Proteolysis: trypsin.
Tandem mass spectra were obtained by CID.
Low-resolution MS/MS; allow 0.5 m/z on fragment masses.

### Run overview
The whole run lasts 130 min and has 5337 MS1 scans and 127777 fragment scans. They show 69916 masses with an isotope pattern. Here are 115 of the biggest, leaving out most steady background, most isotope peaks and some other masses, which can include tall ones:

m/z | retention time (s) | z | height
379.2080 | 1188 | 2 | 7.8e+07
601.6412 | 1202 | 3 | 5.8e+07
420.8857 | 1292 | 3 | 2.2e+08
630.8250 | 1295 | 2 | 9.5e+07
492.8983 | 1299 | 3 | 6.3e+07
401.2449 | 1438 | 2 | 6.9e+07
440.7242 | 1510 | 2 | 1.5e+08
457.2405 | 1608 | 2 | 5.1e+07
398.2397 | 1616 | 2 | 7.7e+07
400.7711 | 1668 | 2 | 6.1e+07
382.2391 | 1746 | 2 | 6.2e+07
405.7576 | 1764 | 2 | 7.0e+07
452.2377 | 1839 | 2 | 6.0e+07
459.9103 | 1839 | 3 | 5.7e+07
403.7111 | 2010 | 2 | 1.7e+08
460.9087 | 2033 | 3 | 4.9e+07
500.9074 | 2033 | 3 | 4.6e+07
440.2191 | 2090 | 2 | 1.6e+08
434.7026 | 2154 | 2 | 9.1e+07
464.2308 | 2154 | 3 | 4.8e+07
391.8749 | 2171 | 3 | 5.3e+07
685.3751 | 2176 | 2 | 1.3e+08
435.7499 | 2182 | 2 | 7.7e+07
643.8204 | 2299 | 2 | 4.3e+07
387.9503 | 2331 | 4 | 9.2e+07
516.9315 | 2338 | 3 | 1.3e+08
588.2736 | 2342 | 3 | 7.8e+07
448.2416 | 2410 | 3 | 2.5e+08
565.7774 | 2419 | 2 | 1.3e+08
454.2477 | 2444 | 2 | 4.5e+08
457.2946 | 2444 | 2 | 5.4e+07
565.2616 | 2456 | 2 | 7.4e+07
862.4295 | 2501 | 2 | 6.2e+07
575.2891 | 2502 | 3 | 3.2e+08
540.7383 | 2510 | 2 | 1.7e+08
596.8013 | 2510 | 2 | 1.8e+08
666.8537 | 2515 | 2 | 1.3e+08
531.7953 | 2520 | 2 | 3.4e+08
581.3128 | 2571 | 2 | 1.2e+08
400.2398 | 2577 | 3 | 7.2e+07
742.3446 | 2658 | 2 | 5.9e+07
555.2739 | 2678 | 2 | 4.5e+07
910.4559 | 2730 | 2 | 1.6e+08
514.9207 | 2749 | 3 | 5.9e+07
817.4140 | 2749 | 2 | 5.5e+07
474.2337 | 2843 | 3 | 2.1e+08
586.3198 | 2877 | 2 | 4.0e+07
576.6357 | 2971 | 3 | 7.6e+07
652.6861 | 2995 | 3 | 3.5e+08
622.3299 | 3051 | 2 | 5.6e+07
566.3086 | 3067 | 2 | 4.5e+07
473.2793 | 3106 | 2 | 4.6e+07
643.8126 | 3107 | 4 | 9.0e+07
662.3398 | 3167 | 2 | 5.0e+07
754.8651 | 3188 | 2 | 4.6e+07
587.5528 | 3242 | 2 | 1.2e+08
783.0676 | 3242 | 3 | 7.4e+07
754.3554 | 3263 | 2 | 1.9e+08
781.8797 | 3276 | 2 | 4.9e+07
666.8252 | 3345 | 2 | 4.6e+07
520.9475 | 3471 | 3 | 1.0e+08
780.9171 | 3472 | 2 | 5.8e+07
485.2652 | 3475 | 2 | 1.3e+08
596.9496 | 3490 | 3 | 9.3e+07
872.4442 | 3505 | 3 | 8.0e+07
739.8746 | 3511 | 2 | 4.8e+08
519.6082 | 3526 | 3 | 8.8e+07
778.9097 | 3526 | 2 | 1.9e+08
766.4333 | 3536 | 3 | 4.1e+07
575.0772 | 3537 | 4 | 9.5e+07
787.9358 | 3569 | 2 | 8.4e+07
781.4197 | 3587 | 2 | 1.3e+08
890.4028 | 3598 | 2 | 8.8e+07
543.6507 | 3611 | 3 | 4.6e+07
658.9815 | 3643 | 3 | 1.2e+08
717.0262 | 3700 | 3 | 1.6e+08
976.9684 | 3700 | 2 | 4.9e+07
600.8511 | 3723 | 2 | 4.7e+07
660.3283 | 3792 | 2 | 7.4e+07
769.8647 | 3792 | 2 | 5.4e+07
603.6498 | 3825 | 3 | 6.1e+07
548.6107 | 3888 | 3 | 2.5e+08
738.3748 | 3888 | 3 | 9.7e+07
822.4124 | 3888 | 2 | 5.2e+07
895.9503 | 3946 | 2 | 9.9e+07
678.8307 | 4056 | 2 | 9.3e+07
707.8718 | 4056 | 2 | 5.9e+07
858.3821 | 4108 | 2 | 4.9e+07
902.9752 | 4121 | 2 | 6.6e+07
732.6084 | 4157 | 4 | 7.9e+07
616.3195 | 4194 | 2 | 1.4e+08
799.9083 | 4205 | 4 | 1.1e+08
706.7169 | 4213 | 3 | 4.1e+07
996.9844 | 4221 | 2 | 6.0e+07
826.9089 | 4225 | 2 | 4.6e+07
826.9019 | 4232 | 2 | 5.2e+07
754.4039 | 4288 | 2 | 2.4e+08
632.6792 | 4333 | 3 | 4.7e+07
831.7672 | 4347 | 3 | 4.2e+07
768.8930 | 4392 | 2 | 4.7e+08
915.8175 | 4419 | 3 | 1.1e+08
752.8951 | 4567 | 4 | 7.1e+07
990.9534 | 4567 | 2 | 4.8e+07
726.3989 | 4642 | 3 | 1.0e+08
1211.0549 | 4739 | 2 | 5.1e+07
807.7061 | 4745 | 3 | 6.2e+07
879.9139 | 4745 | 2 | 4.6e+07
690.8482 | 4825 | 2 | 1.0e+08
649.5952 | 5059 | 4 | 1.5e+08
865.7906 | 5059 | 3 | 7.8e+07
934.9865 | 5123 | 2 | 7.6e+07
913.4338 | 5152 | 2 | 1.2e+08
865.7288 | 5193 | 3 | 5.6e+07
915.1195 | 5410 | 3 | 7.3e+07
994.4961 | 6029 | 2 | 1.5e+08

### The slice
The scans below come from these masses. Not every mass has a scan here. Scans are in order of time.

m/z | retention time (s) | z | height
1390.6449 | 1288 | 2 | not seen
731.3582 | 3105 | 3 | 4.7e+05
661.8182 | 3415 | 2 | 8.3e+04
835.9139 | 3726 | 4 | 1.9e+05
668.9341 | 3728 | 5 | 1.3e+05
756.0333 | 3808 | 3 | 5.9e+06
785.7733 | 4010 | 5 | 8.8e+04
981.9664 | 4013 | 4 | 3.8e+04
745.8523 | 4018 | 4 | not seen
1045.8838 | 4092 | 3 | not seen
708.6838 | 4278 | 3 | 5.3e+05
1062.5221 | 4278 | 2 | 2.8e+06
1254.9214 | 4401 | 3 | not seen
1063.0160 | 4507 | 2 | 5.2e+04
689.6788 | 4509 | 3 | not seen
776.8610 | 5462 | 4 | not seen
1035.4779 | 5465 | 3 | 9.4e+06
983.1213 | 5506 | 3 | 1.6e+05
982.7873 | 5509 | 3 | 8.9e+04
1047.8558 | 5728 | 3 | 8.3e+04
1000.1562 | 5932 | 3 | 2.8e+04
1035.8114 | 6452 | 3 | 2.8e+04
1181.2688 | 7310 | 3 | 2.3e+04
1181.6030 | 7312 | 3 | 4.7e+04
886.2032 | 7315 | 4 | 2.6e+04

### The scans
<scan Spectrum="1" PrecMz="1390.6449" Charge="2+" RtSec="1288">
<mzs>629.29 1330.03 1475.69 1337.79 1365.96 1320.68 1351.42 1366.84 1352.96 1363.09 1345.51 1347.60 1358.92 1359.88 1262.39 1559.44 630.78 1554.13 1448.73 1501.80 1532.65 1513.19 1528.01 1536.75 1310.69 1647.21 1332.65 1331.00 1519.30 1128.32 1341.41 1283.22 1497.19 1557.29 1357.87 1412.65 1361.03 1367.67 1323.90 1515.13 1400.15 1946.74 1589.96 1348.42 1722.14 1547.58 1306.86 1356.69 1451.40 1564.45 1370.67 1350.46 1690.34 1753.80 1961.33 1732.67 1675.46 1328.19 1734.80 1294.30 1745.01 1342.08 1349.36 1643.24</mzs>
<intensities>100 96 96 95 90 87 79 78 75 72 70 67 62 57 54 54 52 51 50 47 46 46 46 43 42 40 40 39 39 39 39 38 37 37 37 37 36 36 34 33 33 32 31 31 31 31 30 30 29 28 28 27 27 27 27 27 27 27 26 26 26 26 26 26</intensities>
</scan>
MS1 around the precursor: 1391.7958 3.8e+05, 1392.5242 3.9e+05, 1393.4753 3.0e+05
Top candidate: not identified

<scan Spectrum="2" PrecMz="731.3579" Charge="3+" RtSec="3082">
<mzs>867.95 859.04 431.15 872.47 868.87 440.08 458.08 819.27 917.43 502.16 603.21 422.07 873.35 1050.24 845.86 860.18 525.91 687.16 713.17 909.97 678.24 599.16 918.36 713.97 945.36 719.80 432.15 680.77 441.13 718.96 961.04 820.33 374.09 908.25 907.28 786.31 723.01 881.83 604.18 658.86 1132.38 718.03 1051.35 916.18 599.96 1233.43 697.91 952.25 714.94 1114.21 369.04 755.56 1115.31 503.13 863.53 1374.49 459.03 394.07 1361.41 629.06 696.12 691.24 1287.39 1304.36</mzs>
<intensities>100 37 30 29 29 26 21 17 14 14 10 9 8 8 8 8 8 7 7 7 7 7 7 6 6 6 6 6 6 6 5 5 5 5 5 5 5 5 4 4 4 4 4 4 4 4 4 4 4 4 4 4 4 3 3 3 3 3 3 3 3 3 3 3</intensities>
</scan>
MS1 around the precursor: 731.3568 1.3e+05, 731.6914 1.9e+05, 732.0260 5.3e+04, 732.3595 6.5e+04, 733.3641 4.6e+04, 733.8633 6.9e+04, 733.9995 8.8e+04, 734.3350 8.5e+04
Top candidate: SLASVPQQN(deam)GFSGVSETAGAQR, 0.90
Labelled peaks: 867.95 (y17²⁺), 859.04 (y17-H2O²⁺), 431.15 (y4), 872.47 (b18-H2O²⁺), 440.08 (b5-H2O), 458.08 (b5), 819.27 (y8), 917.43 (y18²⁺), 502.16 (y5), 603.21 (y6), 845.86 (b17²⁺), 909.97 (b19²⁺), 678.24 (b14-H2O²⁺), 945.36 (b20²⁺), 432.15 (y4+i), 441.13 (b5-H2O+i), 961.04 (y19²⁺), 820.33 (y8+i), 374.09 (y3), 786.31 (b16-H2O²⁺), 604.18 (y6+i), 503.13 (y5+i), 459.03 (b5+i), 691.24 (y14²⁺)

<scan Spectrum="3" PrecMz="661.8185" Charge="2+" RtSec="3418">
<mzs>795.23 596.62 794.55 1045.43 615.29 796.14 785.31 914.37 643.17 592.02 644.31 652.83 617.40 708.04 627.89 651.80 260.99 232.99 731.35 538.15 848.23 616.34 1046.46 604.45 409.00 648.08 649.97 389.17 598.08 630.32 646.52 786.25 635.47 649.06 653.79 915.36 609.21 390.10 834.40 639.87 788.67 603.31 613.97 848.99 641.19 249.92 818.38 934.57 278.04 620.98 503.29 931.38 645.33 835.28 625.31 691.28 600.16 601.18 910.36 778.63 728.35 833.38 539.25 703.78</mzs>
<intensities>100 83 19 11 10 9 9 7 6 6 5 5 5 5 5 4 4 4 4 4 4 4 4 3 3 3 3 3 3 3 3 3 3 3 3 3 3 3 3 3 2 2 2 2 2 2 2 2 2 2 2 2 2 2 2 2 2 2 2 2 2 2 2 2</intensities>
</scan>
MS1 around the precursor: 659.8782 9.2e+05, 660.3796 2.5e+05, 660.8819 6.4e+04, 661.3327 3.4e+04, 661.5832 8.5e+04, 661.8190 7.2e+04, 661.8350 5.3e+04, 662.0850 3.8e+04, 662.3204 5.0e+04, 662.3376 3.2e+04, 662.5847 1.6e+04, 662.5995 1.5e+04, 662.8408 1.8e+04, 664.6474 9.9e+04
Top candidate: NYMEGLPELEK, 0.99
Labelled peaks: 1045.43 (y9), 615.29 (y5), 785.31 (y7), 914.37 (y8), 260.99 (b2-NH3), 538.15 (b4), 616.34 (y5+i), 1046.46 (y9+i), 409.00 (b3), 389.17 (y3), 786.25 (y7+i), 915.36 (y8+i), 249.92 (a2), 278.04 (b2), 539.25 (b4+i)

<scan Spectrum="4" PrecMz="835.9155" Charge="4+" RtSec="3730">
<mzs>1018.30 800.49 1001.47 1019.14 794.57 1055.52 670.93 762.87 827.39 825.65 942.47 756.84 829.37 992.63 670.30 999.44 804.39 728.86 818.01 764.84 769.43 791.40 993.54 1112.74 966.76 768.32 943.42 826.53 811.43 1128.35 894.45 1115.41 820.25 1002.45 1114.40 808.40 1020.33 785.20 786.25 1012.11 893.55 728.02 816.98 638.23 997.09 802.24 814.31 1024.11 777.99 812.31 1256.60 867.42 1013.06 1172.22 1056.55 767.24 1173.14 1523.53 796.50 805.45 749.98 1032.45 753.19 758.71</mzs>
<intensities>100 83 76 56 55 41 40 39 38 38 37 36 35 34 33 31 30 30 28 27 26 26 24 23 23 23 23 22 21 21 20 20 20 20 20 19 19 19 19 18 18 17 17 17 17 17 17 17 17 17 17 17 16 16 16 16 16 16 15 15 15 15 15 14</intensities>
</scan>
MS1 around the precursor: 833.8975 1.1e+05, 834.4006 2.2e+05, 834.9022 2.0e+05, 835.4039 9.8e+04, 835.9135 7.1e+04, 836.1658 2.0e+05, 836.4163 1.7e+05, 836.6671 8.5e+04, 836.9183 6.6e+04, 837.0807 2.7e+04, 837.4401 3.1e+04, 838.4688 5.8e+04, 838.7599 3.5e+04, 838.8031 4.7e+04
Top candidate: C(cam)QGGNNAGHTVVVDGKEYDFHLLPSGIINTK, 0.90
Labelled peaks: 1018.30 (y29³⁺), 800.49 (b22³⁺), 1001.47 (b19²⁺), 1055.52 (y10), 762.87 (b21³⁺), 942.47 (y9), 829.37 (y8), 670.30 (y12²⁺), 999.44 (y28³⁺), 966.76 (y17²⁺), 943.42 (y9+i), 811.43 (y8-H2O), 728.02 (y13²⁺), 1024.11 (y18²⁺), 1256.60 (b23²⁺), 1056.55 (y10+i)

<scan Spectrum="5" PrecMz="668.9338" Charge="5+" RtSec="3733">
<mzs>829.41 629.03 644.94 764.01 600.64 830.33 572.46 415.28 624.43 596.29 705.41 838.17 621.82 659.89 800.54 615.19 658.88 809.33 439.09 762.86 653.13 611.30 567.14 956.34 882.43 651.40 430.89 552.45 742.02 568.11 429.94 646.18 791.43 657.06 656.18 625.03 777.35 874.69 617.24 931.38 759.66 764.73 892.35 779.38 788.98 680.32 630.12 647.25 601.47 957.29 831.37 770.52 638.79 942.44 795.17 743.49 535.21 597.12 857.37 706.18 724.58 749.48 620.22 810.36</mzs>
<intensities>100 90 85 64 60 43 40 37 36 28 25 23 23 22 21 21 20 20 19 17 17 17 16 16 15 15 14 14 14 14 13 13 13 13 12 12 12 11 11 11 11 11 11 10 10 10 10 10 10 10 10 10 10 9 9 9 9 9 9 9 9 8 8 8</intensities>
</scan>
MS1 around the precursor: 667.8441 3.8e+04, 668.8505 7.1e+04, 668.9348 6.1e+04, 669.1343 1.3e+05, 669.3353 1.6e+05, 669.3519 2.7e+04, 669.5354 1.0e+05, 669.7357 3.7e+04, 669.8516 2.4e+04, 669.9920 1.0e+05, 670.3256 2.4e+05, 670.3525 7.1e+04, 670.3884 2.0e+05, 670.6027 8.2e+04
Top candidate: C(cam)QGGNNAGHTVVVDGKEYDFHLLPSGIINTK, 0.90
Labelled peaks: 829.41 (y8), 644.94 (y17³⁺), 830.33 (y8+i), 415.28 (y8²⁺), 942.44 (y9 or y26³⁺)

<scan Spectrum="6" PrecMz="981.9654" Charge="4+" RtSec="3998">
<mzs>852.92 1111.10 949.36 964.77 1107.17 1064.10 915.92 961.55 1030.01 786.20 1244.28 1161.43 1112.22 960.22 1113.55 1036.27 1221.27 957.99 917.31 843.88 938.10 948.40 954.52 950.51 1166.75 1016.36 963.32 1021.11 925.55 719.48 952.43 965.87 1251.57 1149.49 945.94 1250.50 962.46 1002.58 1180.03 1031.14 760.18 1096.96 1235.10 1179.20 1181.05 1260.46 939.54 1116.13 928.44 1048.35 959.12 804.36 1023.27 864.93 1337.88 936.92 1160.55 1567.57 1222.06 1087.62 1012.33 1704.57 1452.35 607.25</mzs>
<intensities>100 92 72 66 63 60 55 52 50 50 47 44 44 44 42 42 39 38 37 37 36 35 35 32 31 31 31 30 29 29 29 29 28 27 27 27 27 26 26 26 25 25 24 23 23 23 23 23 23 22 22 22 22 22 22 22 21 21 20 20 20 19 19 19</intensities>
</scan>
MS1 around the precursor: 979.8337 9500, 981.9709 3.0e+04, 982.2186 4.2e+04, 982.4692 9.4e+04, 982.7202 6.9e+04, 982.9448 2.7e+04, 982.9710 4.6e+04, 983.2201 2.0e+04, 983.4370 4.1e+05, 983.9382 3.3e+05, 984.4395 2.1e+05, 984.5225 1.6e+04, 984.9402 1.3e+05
Top candidate: REVMSVSYASTNLEWLHGC(cam)PPPYHTFEEPTYVK, 0.99
Labelled peaks: 852.92 (y14²⁺), 1111.10 (b19²⁺), 1107.17 (b28³⁺), 1064.10 (b27³⁺), 961.55 (y16²⁺), 1030.01 (y17²⁺), 1244.28 (y20²⁺), 1113.55 (y9), 1021.11 (b26³⁺ or y17-H2O²⁺), 952.43 (b8), 1250.50 (y10), 1002.58 (b17²⁺), 1180.03 (y19²⁺), 1235.10 (y20-H2O²⁺), 1260.46 (b32³⁺), 804.36 (y13²⁺), 1567.57 (b14), 1012.33 (y8), 607.25 (y5)

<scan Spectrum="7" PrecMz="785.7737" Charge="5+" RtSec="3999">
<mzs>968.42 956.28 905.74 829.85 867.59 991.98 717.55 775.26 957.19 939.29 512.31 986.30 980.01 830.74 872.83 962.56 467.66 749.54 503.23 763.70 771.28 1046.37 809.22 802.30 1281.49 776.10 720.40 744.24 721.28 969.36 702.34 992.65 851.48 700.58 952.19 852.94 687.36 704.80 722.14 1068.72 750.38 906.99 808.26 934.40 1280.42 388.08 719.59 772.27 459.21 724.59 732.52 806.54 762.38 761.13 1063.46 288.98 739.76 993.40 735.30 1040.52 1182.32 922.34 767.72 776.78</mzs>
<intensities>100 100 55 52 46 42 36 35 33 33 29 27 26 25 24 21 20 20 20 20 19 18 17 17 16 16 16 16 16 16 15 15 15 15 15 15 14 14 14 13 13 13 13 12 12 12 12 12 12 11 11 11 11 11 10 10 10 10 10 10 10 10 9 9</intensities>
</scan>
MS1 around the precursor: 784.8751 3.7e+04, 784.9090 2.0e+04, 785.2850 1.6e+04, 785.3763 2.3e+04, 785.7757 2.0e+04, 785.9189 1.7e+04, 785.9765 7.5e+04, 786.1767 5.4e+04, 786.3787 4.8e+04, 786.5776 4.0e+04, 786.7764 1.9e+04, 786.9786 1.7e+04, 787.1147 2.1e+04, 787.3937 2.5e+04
Top candidate: REVMSVSYASTNLEWLHGC(cam)PPPYHTFEEPTYVK, 0.90
Labelled peaks: 968.42 (y24³⁺), 905.74 (y22³⁺), 829.85 (y20³⁺), 867.59 (y21³⁺), 991.98 (y25³⁺), 939.29 (y23³⁺), 512.31 (b9²⁺), 771.28 (b7-H2O), 1046.37 (y26³⁺), 702.34 (b6), 852.94 (y14²⁺), 934.40 (b8-H2O or b16²⁺), 772.27 (b7-H2O+i)

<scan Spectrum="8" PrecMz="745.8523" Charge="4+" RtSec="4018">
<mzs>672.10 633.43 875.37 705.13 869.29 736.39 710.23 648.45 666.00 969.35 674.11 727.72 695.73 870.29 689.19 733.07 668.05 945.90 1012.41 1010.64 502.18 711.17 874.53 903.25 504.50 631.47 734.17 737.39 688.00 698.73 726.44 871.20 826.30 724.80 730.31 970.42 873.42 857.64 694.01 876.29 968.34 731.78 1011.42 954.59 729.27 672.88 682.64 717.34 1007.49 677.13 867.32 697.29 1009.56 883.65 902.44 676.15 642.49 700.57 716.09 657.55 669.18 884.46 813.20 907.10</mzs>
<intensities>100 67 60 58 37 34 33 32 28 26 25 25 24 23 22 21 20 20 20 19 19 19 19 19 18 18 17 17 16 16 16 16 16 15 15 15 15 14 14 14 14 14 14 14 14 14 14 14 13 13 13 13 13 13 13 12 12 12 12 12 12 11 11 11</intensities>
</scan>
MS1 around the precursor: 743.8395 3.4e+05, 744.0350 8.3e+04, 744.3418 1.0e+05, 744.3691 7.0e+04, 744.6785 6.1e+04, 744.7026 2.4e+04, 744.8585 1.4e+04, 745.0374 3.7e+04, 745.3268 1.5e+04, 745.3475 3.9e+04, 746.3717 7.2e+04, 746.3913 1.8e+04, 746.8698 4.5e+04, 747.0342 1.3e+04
Top candidate: no peptide assigned

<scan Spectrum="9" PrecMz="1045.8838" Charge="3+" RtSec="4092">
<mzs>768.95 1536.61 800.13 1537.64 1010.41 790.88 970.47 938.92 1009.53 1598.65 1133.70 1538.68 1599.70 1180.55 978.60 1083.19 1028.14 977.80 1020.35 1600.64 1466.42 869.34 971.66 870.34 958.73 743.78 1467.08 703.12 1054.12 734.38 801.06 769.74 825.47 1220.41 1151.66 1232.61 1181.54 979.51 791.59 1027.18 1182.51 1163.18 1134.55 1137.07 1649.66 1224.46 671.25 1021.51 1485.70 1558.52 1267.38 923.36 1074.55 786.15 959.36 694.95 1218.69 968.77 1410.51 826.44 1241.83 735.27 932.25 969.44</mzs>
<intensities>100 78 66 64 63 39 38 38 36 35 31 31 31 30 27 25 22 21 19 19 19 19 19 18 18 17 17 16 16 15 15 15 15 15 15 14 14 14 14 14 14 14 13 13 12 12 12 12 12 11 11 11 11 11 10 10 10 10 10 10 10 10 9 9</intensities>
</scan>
Top candidate: GDLSQHATPLPTPAVLPGDSPITPTPEQIGK picked at isotope +1, 0.90
Labelled peaks: 768.95 (y15²⁺), 1536.61 (y15), 800.13 (b16²⁺), 1537.64 (y15+i), 790.88 (b16-H2O²⁺), 970.47 (y9), 1009.53 (y20²⁺), 1598.65 (b16), 1133.70 (b23²⁺), 1599.70 (b16+i), 1180.55 (y11), 1083.19 (b22²⁺), 977.80 (b20²⁺), 1020.35 (b10), 1466.42 (b29²⁺), 869.34 (y8), 971.66 (y9+i), 743.78 (b15²⁺), 734.38 (b15-H2O²⁺), 825.47 (y16²⁺), 1232.61 (b25²⁺), 1181.54 (y11+i), 1163.18 (y23²⁺), 1649.66 (y16), 671.25 (y6), 1021.51 (b10+i), 1485.70 (b15 or b30-H2O²⁺), 959.36 (y19²⁺)

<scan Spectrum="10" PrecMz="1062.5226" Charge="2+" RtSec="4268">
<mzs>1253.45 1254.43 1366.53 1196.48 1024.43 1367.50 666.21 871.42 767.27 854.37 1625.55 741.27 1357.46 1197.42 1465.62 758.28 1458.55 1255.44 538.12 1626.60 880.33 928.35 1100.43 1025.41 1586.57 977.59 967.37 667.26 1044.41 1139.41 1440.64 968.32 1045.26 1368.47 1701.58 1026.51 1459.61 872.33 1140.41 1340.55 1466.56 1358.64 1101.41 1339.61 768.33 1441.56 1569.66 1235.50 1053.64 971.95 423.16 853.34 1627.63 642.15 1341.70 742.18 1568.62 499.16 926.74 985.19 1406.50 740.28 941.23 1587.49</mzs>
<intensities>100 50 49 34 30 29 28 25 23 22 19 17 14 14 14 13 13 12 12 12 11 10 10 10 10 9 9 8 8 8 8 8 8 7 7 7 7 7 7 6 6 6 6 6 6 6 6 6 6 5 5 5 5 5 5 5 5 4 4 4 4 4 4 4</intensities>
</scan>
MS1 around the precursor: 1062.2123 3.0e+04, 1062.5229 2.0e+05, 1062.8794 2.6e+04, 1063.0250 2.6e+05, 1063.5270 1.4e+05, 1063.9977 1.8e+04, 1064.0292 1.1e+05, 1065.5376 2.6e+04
Top candidate: GITNLC(cam)VIGGDGSLTGADTFR, 0.99
Labelled peaks: 1253.45 (y13), 1254.43 (y13+i), 1366.53 (y14), 1196.48 (y12), 1024.43 (y10), 1367.50 (y14+i), 666.21 (y6), 871.42 (b8), 767.27 (y7), 854.37 (b8-NH3), 1625.55 (y16), 741.27 (b7-NH3), 1357.46 (b14), 1197.42 (y12+i), 1465.62 (y15), 758.28 (b7), 1458.55 (b15), 538.12 (y4), 1626.60 (y16+i), 880.33 (y8), 928.35 (b9), 1100.43 (b11), 1025.41 (y10+i), 1586.57 (b17), 977.59 (y19²⁺), 967.37 (y9), 667.26 (y6+i), 1440.64 (b15-H2O), 1701.58 (b18), 1459.61 (b15+i), 872.33 (b8+i), 1340.55 (b14-NH3), 1466.56 (y15+i), 1358.64 (b14+i), 1101.41 (b11+i), 1339.61 (b14-H2O), 768.33 (y7+i), 1569.66 (b17-NH3), 1235.50 (y13-H2O), 1053.64 (precursor-H2O²⁺), 423.16 (y3), 853.34 (b8-H2O), 642.15 (b6-NH3), 1341.70 (b14-NH3+i), 742.18 (b7-NH3+i), 1568.62 (b17-H2O), 499.16 (b5), 926.74 (y18²⁺), 740.28 (b7-H2O), 1587.49 (b17+i)

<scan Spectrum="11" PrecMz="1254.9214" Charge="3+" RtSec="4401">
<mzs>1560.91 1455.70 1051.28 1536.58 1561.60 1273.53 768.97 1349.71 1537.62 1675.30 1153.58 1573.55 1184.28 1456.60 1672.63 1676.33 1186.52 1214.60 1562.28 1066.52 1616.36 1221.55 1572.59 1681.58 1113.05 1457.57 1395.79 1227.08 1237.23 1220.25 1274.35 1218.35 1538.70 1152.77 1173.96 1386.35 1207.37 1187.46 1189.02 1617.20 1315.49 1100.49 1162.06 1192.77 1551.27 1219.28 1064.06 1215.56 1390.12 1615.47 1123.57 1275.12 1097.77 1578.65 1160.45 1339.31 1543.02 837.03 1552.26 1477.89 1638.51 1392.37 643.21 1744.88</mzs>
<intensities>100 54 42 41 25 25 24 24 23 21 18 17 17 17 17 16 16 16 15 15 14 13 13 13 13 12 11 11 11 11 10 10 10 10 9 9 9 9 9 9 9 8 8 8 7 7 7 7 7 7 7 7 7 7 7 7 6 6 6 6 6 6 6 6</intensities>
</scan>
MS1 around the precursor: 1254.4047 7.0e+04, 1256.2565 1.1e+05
Top candidate: NEGITQPLPDSPKPMGTDQAIDALSSDFTC(cam)SSPTGK, 0.90
Labelled peaks: 1560.91 (y30²⁺), 1455.70 (y28²⁺), 1051.28 (y20²⁺), 1273.53 (y12), 1349.71 (y26²⁺ or a13), 1675.30 (y32²⁺), 1153.58 (b22²⁺), 1186.52 (y11), 1221.55 (a12), 1572.59 (y15), 1681.58 (b32²⁺), 1274.35 (y12+i), 1173.96 (y34³⁺), 1187.46 (y11+i), 1189.02 (b23²⁺), 1390.12 (b27²⁺), 643.21 (b6)

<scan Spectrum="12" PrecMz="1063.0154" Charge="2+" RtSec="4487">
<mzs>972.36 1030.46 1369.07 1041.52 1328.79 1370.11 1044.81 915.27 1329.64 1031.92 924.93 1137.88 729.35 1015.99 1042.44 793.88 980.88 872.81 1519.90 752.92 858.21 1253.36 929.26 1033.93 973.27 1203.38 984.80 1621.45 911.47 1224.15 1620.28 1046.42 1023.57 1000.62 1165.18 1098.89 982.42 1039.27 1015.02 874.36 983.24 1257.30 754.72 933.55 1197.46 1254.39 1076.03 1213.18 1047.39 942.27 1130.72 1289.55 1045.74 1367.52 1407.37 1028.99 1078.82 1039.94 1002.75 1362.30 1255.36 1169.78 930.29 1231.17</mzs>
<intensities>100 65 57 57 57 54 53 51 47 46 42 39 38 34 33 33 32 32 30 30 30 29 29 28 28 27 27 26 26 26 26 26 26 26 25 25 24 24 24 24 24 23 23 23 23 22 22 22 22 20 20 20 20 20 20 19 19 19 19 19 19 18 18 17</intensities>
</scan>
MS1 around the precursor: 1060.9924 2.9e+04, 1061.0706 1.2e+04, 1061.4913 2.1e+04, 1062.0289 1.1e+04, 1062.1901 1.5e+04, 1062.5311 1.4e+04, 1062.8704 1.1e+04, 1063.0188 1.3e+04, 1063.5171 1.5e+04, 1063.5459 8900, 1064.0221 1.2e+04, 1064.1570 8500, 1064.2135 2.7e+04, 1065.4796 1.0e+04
Top candidate: unidentified

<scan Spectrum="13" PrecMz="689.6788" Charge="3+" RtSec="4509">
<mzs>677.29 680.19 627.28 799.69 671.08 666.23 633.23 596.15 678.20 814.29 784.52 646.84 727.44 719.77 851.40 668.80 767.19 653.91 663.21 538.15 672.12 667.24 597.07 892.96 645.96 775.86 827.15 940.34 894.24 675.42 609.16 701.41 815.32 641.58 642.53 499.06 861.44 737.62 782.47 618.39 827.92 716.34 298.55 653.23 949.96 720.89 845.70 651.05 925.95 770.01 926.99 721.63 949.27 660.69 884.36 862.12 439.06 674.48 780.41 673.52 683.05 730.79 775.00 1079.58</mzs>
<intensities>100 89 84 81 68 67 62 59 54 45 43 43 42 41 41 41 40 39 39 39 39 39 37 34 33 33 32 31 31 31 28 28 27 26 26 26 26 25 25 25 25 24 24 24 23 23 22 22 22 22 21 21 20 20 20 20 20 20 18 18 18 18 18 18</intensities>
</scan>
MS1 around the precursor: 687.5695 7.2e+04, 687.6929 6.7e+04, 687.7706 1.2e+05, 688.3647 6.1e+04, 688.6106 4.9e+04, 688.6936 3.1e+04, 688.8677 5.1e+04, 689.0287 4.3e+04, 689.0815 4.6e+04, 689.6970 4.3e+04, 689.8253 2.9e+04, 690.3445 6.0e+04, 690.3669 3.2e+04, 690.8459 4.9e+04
Compared with scan 10, the neutral mass is about 57.02 Da lighter. Shared peaks include scan 10's b5, y4, y6 and y7. Shifted by that mass: that scan's b8 to 814.29.
Top candidate: GITNLCVIGGDGSLTGADTFR, 0.90
Labelled peaks: 627.28 (y13²⁺), 666.23 (y6), 814.29 (b8), 767.19 (y7), 538.15 (y4), 609.16 (y5), 701.41 (b15²⁺ or b7), 815.32 (b8+i), 499.06 (b5), 651.05 (b14²⁺), 949.27 (y9-H2O or y19²⁺)

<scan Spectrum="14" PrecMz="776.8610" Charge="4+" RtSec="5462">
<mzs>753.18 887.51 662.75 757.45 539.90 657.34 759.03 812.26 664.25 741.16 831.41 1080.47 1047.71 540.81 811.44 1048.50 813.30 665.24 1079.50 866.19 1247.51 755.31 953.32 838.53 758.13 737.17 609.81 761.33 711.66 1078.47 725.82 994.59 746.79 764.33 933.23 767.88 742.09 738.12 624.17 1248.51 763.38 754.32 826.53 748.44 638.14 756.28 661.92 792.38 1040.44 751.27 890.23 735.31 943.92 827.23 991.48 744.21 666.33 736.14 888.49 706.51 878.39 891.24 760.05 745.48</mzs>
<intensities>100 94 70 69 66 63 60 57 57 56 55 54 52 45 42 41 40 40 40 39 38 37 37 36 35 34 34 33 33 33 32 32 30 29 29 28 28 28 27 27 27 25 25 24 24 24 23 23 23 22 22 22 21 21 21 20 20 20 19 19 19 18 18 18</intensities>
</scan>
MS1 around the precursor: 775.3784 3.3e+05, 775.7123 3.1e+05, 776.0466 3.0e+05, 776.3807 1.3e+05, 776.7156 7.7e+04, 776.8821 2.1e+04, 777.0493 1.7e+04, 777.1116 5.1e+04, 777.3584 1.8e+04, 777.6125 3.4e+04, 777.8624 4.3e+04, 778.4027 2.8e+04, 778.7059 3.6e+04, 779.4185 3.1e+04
Top candidate: AGQYDGLVELATIC(cam)ALC(cam)NDSSLDFNETK, 0.90
Labelled peaks: 753.18 (y6), 887.51 (y15²⁺), 866.19 (y7), 953.32 (y8), 838.53 (b16²⁺), 994.59 (y17²⁺), 933.23 (b9), 754.32 (y6+i), 638.14 (y5), 1040.44 (y9), 735.31 (y6-H2O), 943.92 (y16²⁺)

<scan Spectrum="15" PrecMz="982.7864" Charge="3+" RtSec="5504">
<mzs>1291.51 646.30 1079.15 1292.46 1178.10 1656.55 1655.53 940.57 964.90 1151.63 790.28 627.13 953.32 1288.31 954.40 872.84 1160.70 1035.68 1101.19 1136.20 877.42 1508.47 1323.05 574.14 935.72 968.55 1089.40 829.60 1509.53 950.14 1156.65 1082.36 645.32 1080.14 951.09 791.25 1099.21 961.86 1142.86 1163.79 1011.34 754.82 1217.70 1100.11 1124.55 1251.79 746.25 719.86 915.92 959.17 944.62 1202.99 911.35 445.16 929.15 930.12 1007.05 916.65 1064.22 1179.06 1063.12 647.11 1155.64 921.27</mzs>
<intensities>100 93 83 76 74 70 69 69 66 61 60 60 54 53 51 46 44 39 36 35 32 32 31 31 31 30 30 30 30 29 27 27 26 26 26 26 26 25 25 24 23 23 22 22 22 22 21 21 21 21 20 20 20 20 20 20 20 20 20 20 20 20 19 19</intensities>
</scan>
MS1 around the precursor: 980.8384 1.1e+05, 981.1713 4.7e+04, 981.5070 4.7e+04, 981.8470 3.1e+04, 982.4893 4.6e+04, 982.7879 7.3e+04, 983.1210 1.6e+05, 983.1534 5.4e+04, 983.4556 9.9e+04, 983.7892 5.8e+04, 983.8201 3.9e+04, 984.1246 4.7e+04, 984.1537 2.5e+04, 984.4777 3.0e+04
Top candidate: VGNIEYFGMGGYYGFPLQYYPYYGK, 0.90
Labelled peaks: 1291.51 (y10), 646.30 (y10²⁺), 1079.15 (b19²⁺), 1292.46 (y10+i), 1656.55 (b15+i), 1655.53 (b15), 1151.63 (b20-H2O²⁺), 790.28 (y6), 627.13 (y5), 953.32 (y7), 1288.31 (b12), 1160.70 (b20²⁺), 1136.20 (y19²⁺), 1508.47 (b14), 968.55 (y16²⁺), 829.60 (y13²⁺), 1509.53 (b14+i), 791.25 (y6+i), 1011.34 (b9), 754.82 (b14²⁺), 1217.70 (y20²⁺), 719.86 (y11²⁺), 911.35 (y14²⁺), 1064.22 (y8-NH3)

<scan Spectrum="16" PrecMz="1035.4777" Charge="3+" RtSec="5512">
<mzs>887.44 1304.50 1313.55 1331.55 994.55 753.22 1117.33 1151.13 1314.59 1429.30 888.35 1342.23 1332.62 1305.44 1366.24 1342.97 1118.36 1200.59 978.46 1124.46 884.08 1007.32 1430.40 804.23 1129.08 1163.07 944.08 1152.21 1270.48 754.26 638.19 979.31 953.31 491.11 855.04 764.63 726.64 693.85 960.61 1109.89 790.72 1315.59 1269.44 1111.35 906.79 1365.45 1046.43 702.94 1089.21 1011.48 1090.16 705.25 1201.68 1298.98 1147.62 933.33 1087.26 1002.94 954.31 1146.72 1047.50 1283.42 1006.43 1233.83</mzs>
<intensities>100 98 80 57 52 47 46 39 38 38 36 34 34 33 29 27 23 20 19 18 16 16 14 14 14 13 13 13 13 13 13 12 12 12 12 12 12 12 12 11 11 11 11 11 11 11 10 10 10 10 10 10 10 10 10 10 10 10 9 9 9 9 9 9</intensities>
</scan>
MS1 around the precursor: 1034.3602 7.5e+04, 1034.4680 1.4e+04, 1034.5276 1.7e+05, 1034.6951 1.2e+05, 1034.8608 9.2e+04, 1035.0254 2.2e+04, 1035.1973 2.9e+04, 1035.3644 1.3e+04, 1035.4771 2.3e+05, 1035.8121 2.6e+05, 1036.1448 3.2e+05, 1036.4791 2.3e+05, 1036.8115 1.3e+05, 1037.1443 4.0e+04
The same neutral mass as scan 14, at another charge. Shared peaks include that scan's b9, y5, y6, y8, y15²⁺, y16²⁺ and y17²⁺.
Top candidate: AGQYDGLVELATIC(cam)ALC(cam)NDSSLDFNETK, 0.99
Labelled peaks: 887.44 (y15²⁺), 1313.55 (b13-H2O), 1331.55 (b13), 994.55 (y17²⁺), 753.22 (y6), 1117.33 (b11), 1151.13 (y20²⁺), 1314.59 (b13-H2O+i), 1429.30 (b26²⁺ or y12), 1332.62 (b13+i), 1342.97 (y24²⁺), 1118.36 (b11+i), 1200.59 (y21²⁺), 804.23 (b8), 944.08 (y16²⁺), 754.26 (y6+i), 638.19 (y5), 953.31 (y8), 491.11 (y4), 1269.44 (y11), 1046.43 (b10), 705.25 (b7), 933.33 (b9), 954.31 (y8+i), 1233.83 (b23²⁺)

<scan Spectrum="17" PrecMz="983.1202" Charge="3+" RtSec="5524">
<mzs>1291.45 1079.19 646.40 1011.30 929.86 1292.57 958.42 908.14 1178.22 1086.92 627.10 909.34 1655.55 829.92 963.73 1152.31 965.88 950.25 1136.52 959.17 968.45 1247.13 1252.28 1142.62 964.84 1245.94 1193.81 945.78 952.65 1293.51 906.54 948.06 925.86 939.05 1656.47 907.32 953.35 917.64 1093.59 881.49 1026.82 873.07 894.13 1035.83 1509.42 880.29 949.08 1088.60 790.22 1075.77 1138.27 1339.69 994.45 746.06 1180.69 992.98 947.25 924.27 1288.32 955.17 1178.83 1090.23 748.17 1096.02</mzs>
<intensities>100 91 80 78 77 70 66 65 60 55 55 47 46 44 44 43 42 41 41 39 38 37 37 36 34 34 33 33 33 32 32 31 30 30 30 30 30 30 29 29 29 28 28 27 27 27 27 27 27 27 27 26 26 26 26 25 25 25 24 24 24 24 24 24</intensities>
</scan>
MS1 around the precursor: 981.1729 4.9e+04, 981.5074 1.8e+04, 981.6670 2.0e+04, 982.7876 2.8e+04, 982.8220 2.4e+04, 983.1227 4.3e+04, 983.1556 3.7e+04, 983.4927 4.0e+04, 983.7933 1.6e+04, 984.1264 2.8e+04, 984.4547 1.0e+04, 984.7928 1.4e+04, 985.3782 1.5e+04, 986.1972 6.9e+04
Top candidate: VGNIEYFGMGGYYGFPLQYYPYYGK picked at isotope +1, 0.80
Labelled peaks: 1291.45 (y10), 1079.19 (b19²⁺), 646.40 (y10²⁺), 1011.30 (b9), 1292.57 (y10+i), 627.10 (y5), 1655.55 (b15), 829.92 (y13²⁺), 968.45 (y16²⁺), 1656.47 (b15+i), 953.35 (y7), 880.29 (b8), 790.22 (y6), 924.27 (b17-H2O²⁺), 1288.32 (b12), 748.17 (y12²⁺)

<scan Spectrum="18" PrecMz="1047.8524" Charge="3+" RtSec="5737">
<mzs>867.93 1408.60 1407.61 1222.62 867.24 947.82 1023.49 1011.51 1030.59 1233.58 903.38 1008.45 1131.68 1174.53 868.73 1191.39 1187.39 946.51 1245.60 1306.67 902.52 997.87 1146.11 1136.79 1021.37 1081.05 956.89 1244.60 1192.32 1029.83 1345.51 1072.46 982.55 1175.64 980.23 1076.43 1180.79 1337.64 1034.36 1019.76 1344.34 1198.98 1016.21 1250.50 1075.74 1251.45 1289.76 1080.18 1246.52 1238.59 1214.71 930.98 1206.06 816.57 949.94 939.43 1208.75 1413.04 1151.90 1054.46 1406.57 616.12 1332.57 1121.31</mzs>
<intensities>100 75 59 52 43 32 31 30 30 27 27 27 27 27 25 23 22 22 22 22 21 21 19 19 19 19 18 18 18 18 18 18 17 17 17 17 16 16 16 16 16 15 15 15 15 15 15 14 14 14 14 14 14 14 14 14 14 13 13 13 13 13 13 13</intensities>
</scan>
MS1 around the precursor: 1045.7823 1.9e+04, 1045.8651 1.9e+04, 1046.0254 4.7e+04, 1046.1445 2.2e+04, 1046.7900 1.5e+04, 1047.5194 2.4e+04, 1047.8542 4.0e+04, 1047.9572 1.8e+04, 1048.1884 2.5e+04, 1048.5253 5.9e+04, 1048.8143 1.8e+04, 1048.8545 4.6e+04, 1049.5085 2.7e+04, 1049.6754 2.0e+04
Top candidate: SLLVVHFWAPWAPQC(cam)VQ(deam)MNDVMAELAK, 0.30 / SLLVVHFWAPWAPQC(cam)VQMN(deam)DVMAELAK, 0.05
The site of the modification is ambiguous.
Labelled peaks, assuming the first: 867.93 (y15²⁺), 1407.61 (b12), 1233.58 (y11-NH3), 903.38 (y16²⁺), 1191.39 (b20²⁺), 946.51 (b16²⁺), 982.55 (b8), 1076.43 (b18²⁺), 1250.50 (y11), 1251.45 (y11+i), 1332.57 (y12-NH3 or b23-H2O²⁺)

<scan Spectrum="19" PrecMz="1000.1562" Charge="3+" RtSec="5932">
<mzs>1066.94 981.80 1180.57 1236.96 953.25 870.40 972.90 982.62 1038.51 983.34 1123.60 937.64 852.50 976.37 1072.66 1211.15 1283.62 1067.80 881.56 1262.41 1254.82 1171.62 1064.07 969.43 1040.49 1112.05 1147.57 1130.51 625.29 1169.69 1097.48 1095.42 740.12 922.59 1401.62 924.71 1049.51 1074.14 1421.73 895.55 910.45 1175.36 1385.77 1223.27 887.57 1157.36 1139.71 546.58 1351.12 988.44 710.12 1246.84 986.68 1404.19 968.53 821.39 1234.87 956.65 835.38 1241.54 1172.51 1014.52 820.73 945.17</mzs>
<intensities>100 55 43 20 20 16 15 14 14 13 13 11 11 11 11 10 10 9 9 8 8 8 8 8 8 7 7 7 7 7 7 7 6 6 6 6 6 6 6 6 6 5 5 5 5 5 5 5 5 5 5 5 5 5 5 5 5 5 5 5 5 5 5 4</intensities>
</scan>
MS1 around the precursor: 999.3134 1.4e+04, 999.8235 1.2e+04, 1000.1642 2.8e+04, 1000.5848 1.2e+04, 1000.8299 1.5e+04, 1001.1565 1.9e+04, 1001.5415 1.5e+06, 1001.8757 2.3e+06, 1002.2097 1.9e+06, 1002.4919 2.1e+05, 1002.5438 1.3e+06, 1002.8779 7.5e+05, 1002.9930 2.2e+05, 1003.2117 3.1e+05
Top candidate: TLSSSTQASIEIDSLYEGIDFYTSITR picked at isotope +1, 0.35
Labelled peaks: 870.40 (y7-NH3), 976.37 (b10), 1211.15 (y21²⁺ or b22²⁺), 1283.62 (y11-H2O), 881.56 (y15-H2O²⁺), 887.57 (y7)

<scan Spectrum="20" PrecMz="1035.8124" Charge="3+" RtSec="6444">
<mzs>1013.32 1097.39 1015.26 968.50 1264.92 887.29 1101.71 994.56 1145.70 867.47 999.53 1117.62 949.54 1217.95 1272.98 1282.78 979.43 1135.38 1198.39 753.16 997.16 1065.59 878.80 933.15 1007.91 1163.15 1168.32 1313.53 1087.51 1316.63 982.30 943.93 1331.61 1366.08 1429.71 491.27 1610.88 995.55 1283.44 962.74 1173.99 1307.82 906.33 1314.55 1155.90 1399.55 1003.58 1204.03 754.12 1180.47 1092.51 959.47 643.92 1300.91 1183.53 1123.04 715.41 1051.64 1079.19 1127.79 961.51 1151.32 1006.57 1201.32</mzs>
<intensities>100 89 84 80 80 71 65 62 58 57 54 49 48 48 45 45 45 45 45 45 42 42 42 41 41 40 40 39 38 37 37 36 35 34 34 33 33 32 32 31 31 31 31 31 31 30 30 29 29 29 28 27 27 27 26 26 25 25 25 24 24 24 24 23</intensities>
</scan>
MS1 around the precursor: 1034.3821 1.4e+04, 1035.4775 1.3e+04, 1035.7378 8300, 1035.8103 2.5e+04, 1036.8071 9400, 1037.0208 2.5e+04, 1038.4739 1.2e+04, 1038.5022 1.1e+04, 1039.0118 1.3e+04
Top candidate: AGQYDGLVELATIC(cam)ALC(cam)NDSSLDFNETK picked at isotope +1, 0.45
Labelled peaks: 887.29 (y15²⁺), 994.56 (y17²⁺), 1117.62 (b11), 753.16 (y6), 933.15 (b9), 943.93 (y16²⁺), 1331.61 (b13), 491.27 (y4), 1307.82 (b24²⁺), 715.41 (y12²⁺), 1151.32 (y20²⁺), 1201.32 (b12-NH3)

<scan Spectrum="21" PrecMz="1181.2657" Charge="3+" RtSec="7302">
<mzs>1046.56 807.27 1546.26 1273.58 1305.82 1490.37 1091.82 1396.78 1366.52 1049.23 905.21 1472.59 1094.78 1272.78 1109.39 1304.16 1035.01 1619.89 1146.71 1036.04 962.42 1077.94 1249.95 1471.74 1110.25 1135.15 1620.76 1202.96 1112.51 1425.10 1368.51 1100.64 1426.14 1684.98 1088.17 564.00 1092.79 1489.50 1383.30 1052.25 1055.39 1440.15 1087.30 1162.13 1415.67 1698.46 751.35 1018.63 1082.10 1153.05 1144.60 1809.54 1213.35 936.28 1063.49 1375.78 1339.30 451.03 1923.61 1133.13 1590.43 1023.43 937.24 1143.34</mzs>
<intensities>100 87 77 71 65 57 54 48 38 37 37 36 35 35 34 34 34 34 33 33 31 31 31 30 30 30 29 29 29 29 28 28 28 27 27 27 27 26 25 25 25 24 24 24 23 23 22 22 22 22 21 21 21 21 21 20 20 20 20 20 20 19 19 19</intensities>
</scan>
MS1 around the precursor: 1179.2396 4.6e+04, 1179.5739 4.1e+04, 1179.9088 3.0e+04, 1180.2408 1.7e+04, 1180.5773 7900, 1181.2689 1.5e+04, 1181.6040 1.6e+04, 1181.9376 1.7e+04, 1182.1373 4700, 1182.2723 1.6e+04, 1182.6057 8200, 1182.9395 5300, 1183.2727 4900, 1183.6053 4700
Top candidate: NLIQLYAAIETSHEIILFMEYIEGGELFER, 0.90
Labelled peaks: 807.27 (y7), 1546.26 (b27²⁺), 1396.78 (b24²⁺), 1049.23 (y9), 905.21 (b16²⁺), 1472.59 (y12), 1304.16 (b22²⁺), 1619.89 (b28²⁺ or y13), 962.42 (b17²⁺), 1112.51 (b10-NH3), 1425.10 (b25²⁺), 1368.51 (b23²⁺), 564.00 (y4), 1489.50 (b26²⁺), 936.28 (y8), 451.03 (y3), 1143.34 (y29³⁺)

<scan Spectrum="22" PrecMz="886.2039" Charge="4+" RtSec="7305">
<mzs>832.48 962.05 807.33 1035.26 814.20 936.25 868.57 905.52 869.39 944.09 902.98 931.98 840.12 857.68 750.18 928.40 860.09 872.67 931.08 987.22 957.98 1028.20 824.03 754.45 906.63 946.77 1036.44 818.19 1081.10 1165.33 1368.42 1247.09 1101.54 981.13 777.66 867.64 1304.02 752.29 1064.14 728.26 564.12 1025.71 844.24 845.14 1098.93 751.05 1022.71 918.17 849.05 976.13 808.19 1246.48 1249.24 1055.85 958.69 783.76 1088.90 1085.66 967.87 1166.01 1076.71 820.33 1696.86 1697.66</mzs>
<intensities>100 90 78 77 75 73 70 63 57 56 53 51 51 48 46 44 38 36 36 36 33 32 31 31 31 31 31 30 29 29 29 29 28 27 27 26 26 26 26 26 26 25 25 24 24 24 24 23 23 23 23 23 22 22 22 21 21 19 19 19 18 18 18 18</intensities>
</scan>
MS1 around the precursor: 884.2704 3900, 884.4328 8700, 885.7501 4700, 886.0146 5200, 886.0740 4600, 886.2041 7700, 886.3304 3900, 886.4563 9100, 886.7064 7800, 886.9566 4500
The same neutral mass as scan 21, at another charge and at about the same time. The peaks in common include that scan's b16²⁺, b17²⁺, b22²⁺, b23²⁺, y4, y7 and y8.
Top candidate: NLIQLYAAIETSHEIILFMEYIEGGELFER, 0.90
Labelled peaks: 962.05 (b17²⁺), 807.33 (y7), 936.25 (y8), 905.52 (b16²⁺), 750.18 (y6), 1165.33 (b20²⁺), 1368.42 (b23²⁺), 1247.09 (b21²⁺), 1101.54 (a10 or b19²⁺), 1304.02 (b22²⁺), 728.26 (b6-NH3 or b13²⁺), 564.12 (y4), 751.05 (y6+i), 849.05 (b15²⁺), 808.19 (y7+i), 1696.86 (b15)

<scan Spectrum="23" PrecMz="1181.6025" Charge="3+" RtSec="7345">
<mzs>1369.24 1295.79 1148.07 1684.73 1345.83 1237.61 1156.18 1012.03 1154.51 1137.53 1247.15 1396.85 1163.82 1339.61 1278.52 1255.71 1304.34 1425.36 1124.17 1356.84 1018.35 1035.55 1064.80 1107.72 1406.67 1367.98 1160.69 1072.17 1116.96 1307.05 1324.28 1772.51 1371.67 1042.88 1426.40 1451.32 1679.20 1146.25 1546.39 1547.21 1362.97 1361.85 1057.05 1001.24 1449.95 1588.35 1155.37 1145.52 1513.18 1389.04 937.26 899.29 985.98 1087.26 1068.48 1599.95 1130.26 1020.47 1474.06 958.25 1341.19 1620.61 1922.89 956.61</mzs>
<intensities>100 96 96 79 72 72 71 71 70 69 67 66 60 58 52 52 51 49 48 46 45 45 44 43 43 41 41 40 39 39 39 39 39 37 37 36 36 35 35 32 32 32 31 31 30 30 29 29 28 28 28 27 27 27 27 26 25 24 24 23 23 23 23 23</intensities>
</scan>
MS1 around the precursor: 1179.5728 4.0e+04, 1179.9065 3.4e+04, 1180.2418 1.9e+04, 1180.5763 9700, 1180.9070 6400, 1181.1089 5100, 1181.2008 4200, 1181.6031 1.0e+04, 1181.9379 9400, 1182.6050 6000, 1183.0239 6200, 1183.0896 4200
Top candidate: NLIQLYAAIETSHEIILFMEYIEGGELFER(cit), 0.35
Labelled peaks: 1684.73 (b29²⁺), 1247.15 (b21²⁺), 1396.85 (b24²⁺), 1425.36 (b25²⁺), 1035.55 (b18²⁺), 1546.39 (b27²⁺), 937.26 (y8), 1068.48 (y27³⁺), 1620.61 (y13), 1922.89 (b17)

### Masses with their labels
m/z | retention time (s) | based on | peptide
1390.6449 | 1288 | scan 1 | unlabelled
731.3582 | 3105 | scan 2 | SLASVPQQN(deam)GFSGVSETAGAQR
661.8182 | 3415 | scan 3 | NYMEGLPELEK
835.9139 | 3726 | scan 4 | C(cam)QGGNNAGHTVVVDGKEYDFHLLPSGIINTK
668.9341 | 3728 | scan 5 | C(cam)QGGNNAGHTVVVDGKEYDFHLLPSGIINTK
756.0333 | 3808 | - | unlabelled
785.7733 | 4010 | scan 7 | REVMSVSYASTNLEWLHGC(cam)PPPYHTFEEPTYVK
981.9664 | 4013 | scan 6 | REVMSVSYASTNLEWLHGC(cam)PPPYHTFEEPTYVK
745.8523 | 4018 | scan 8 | unlabelled
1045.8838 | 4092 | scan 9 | GDLSQHATPLPTPAVLPGDSPITPTPEQIGK picked at isotope +1
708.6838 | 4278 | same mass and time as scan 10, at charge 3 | GITNLC(cam)VIGGDGSLTGADTFR
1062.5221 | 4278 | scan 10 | GITNLC(cam)VIGGDGSLTGADTFR
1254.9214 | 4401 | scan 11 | NEGITQPLPDSPKPMGTDQAIDALSSDFTC(cam)SSPTGK
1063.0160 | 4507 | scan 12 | unlabelled
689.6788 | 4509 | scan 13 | GITNLCVIGGDGSLTGADTFR
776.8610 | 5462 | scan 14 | AGQYDGLVELATIC(cam)ALC(cam)NDSSLDFNETK
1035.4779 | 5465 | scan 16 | AGQYDGLVELATIC(cam)ALC(cam)NDSSLDFNETK
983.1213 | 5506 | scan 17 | VGNIEYFGMGGYYGFPLQYYPYYGK picked at isotope +1 (uncertain)
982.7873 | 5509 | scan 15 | VGNIEYFGMGGYYGFPLQYYPYYGK
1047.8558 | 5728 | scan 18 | SLLVVHFWAPWAPQC(cam)VQ(deam)MNDVMAELAK (only a guess)
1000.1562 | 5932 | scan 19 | TLSSSTQASIEIDSLYEGIDFYTSITR picked at isotope +1 (only a guess)
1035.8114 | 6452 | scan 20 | AGQYDGLVELATIC(cam)ALC(cam)NDSSLDFNETK picked at isotope +1 (only a guess)
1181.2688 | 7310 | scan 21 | NLIQLYAAIETSHEIILFMEYIEGGELFER
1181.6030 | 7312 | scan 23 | NLIQLYAAIETSHEIILFMEYIEGGELFER(cit) (only a guess)
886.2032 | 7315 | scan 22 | NLIQLYAAIETSHEIILFMEYIEGGELFER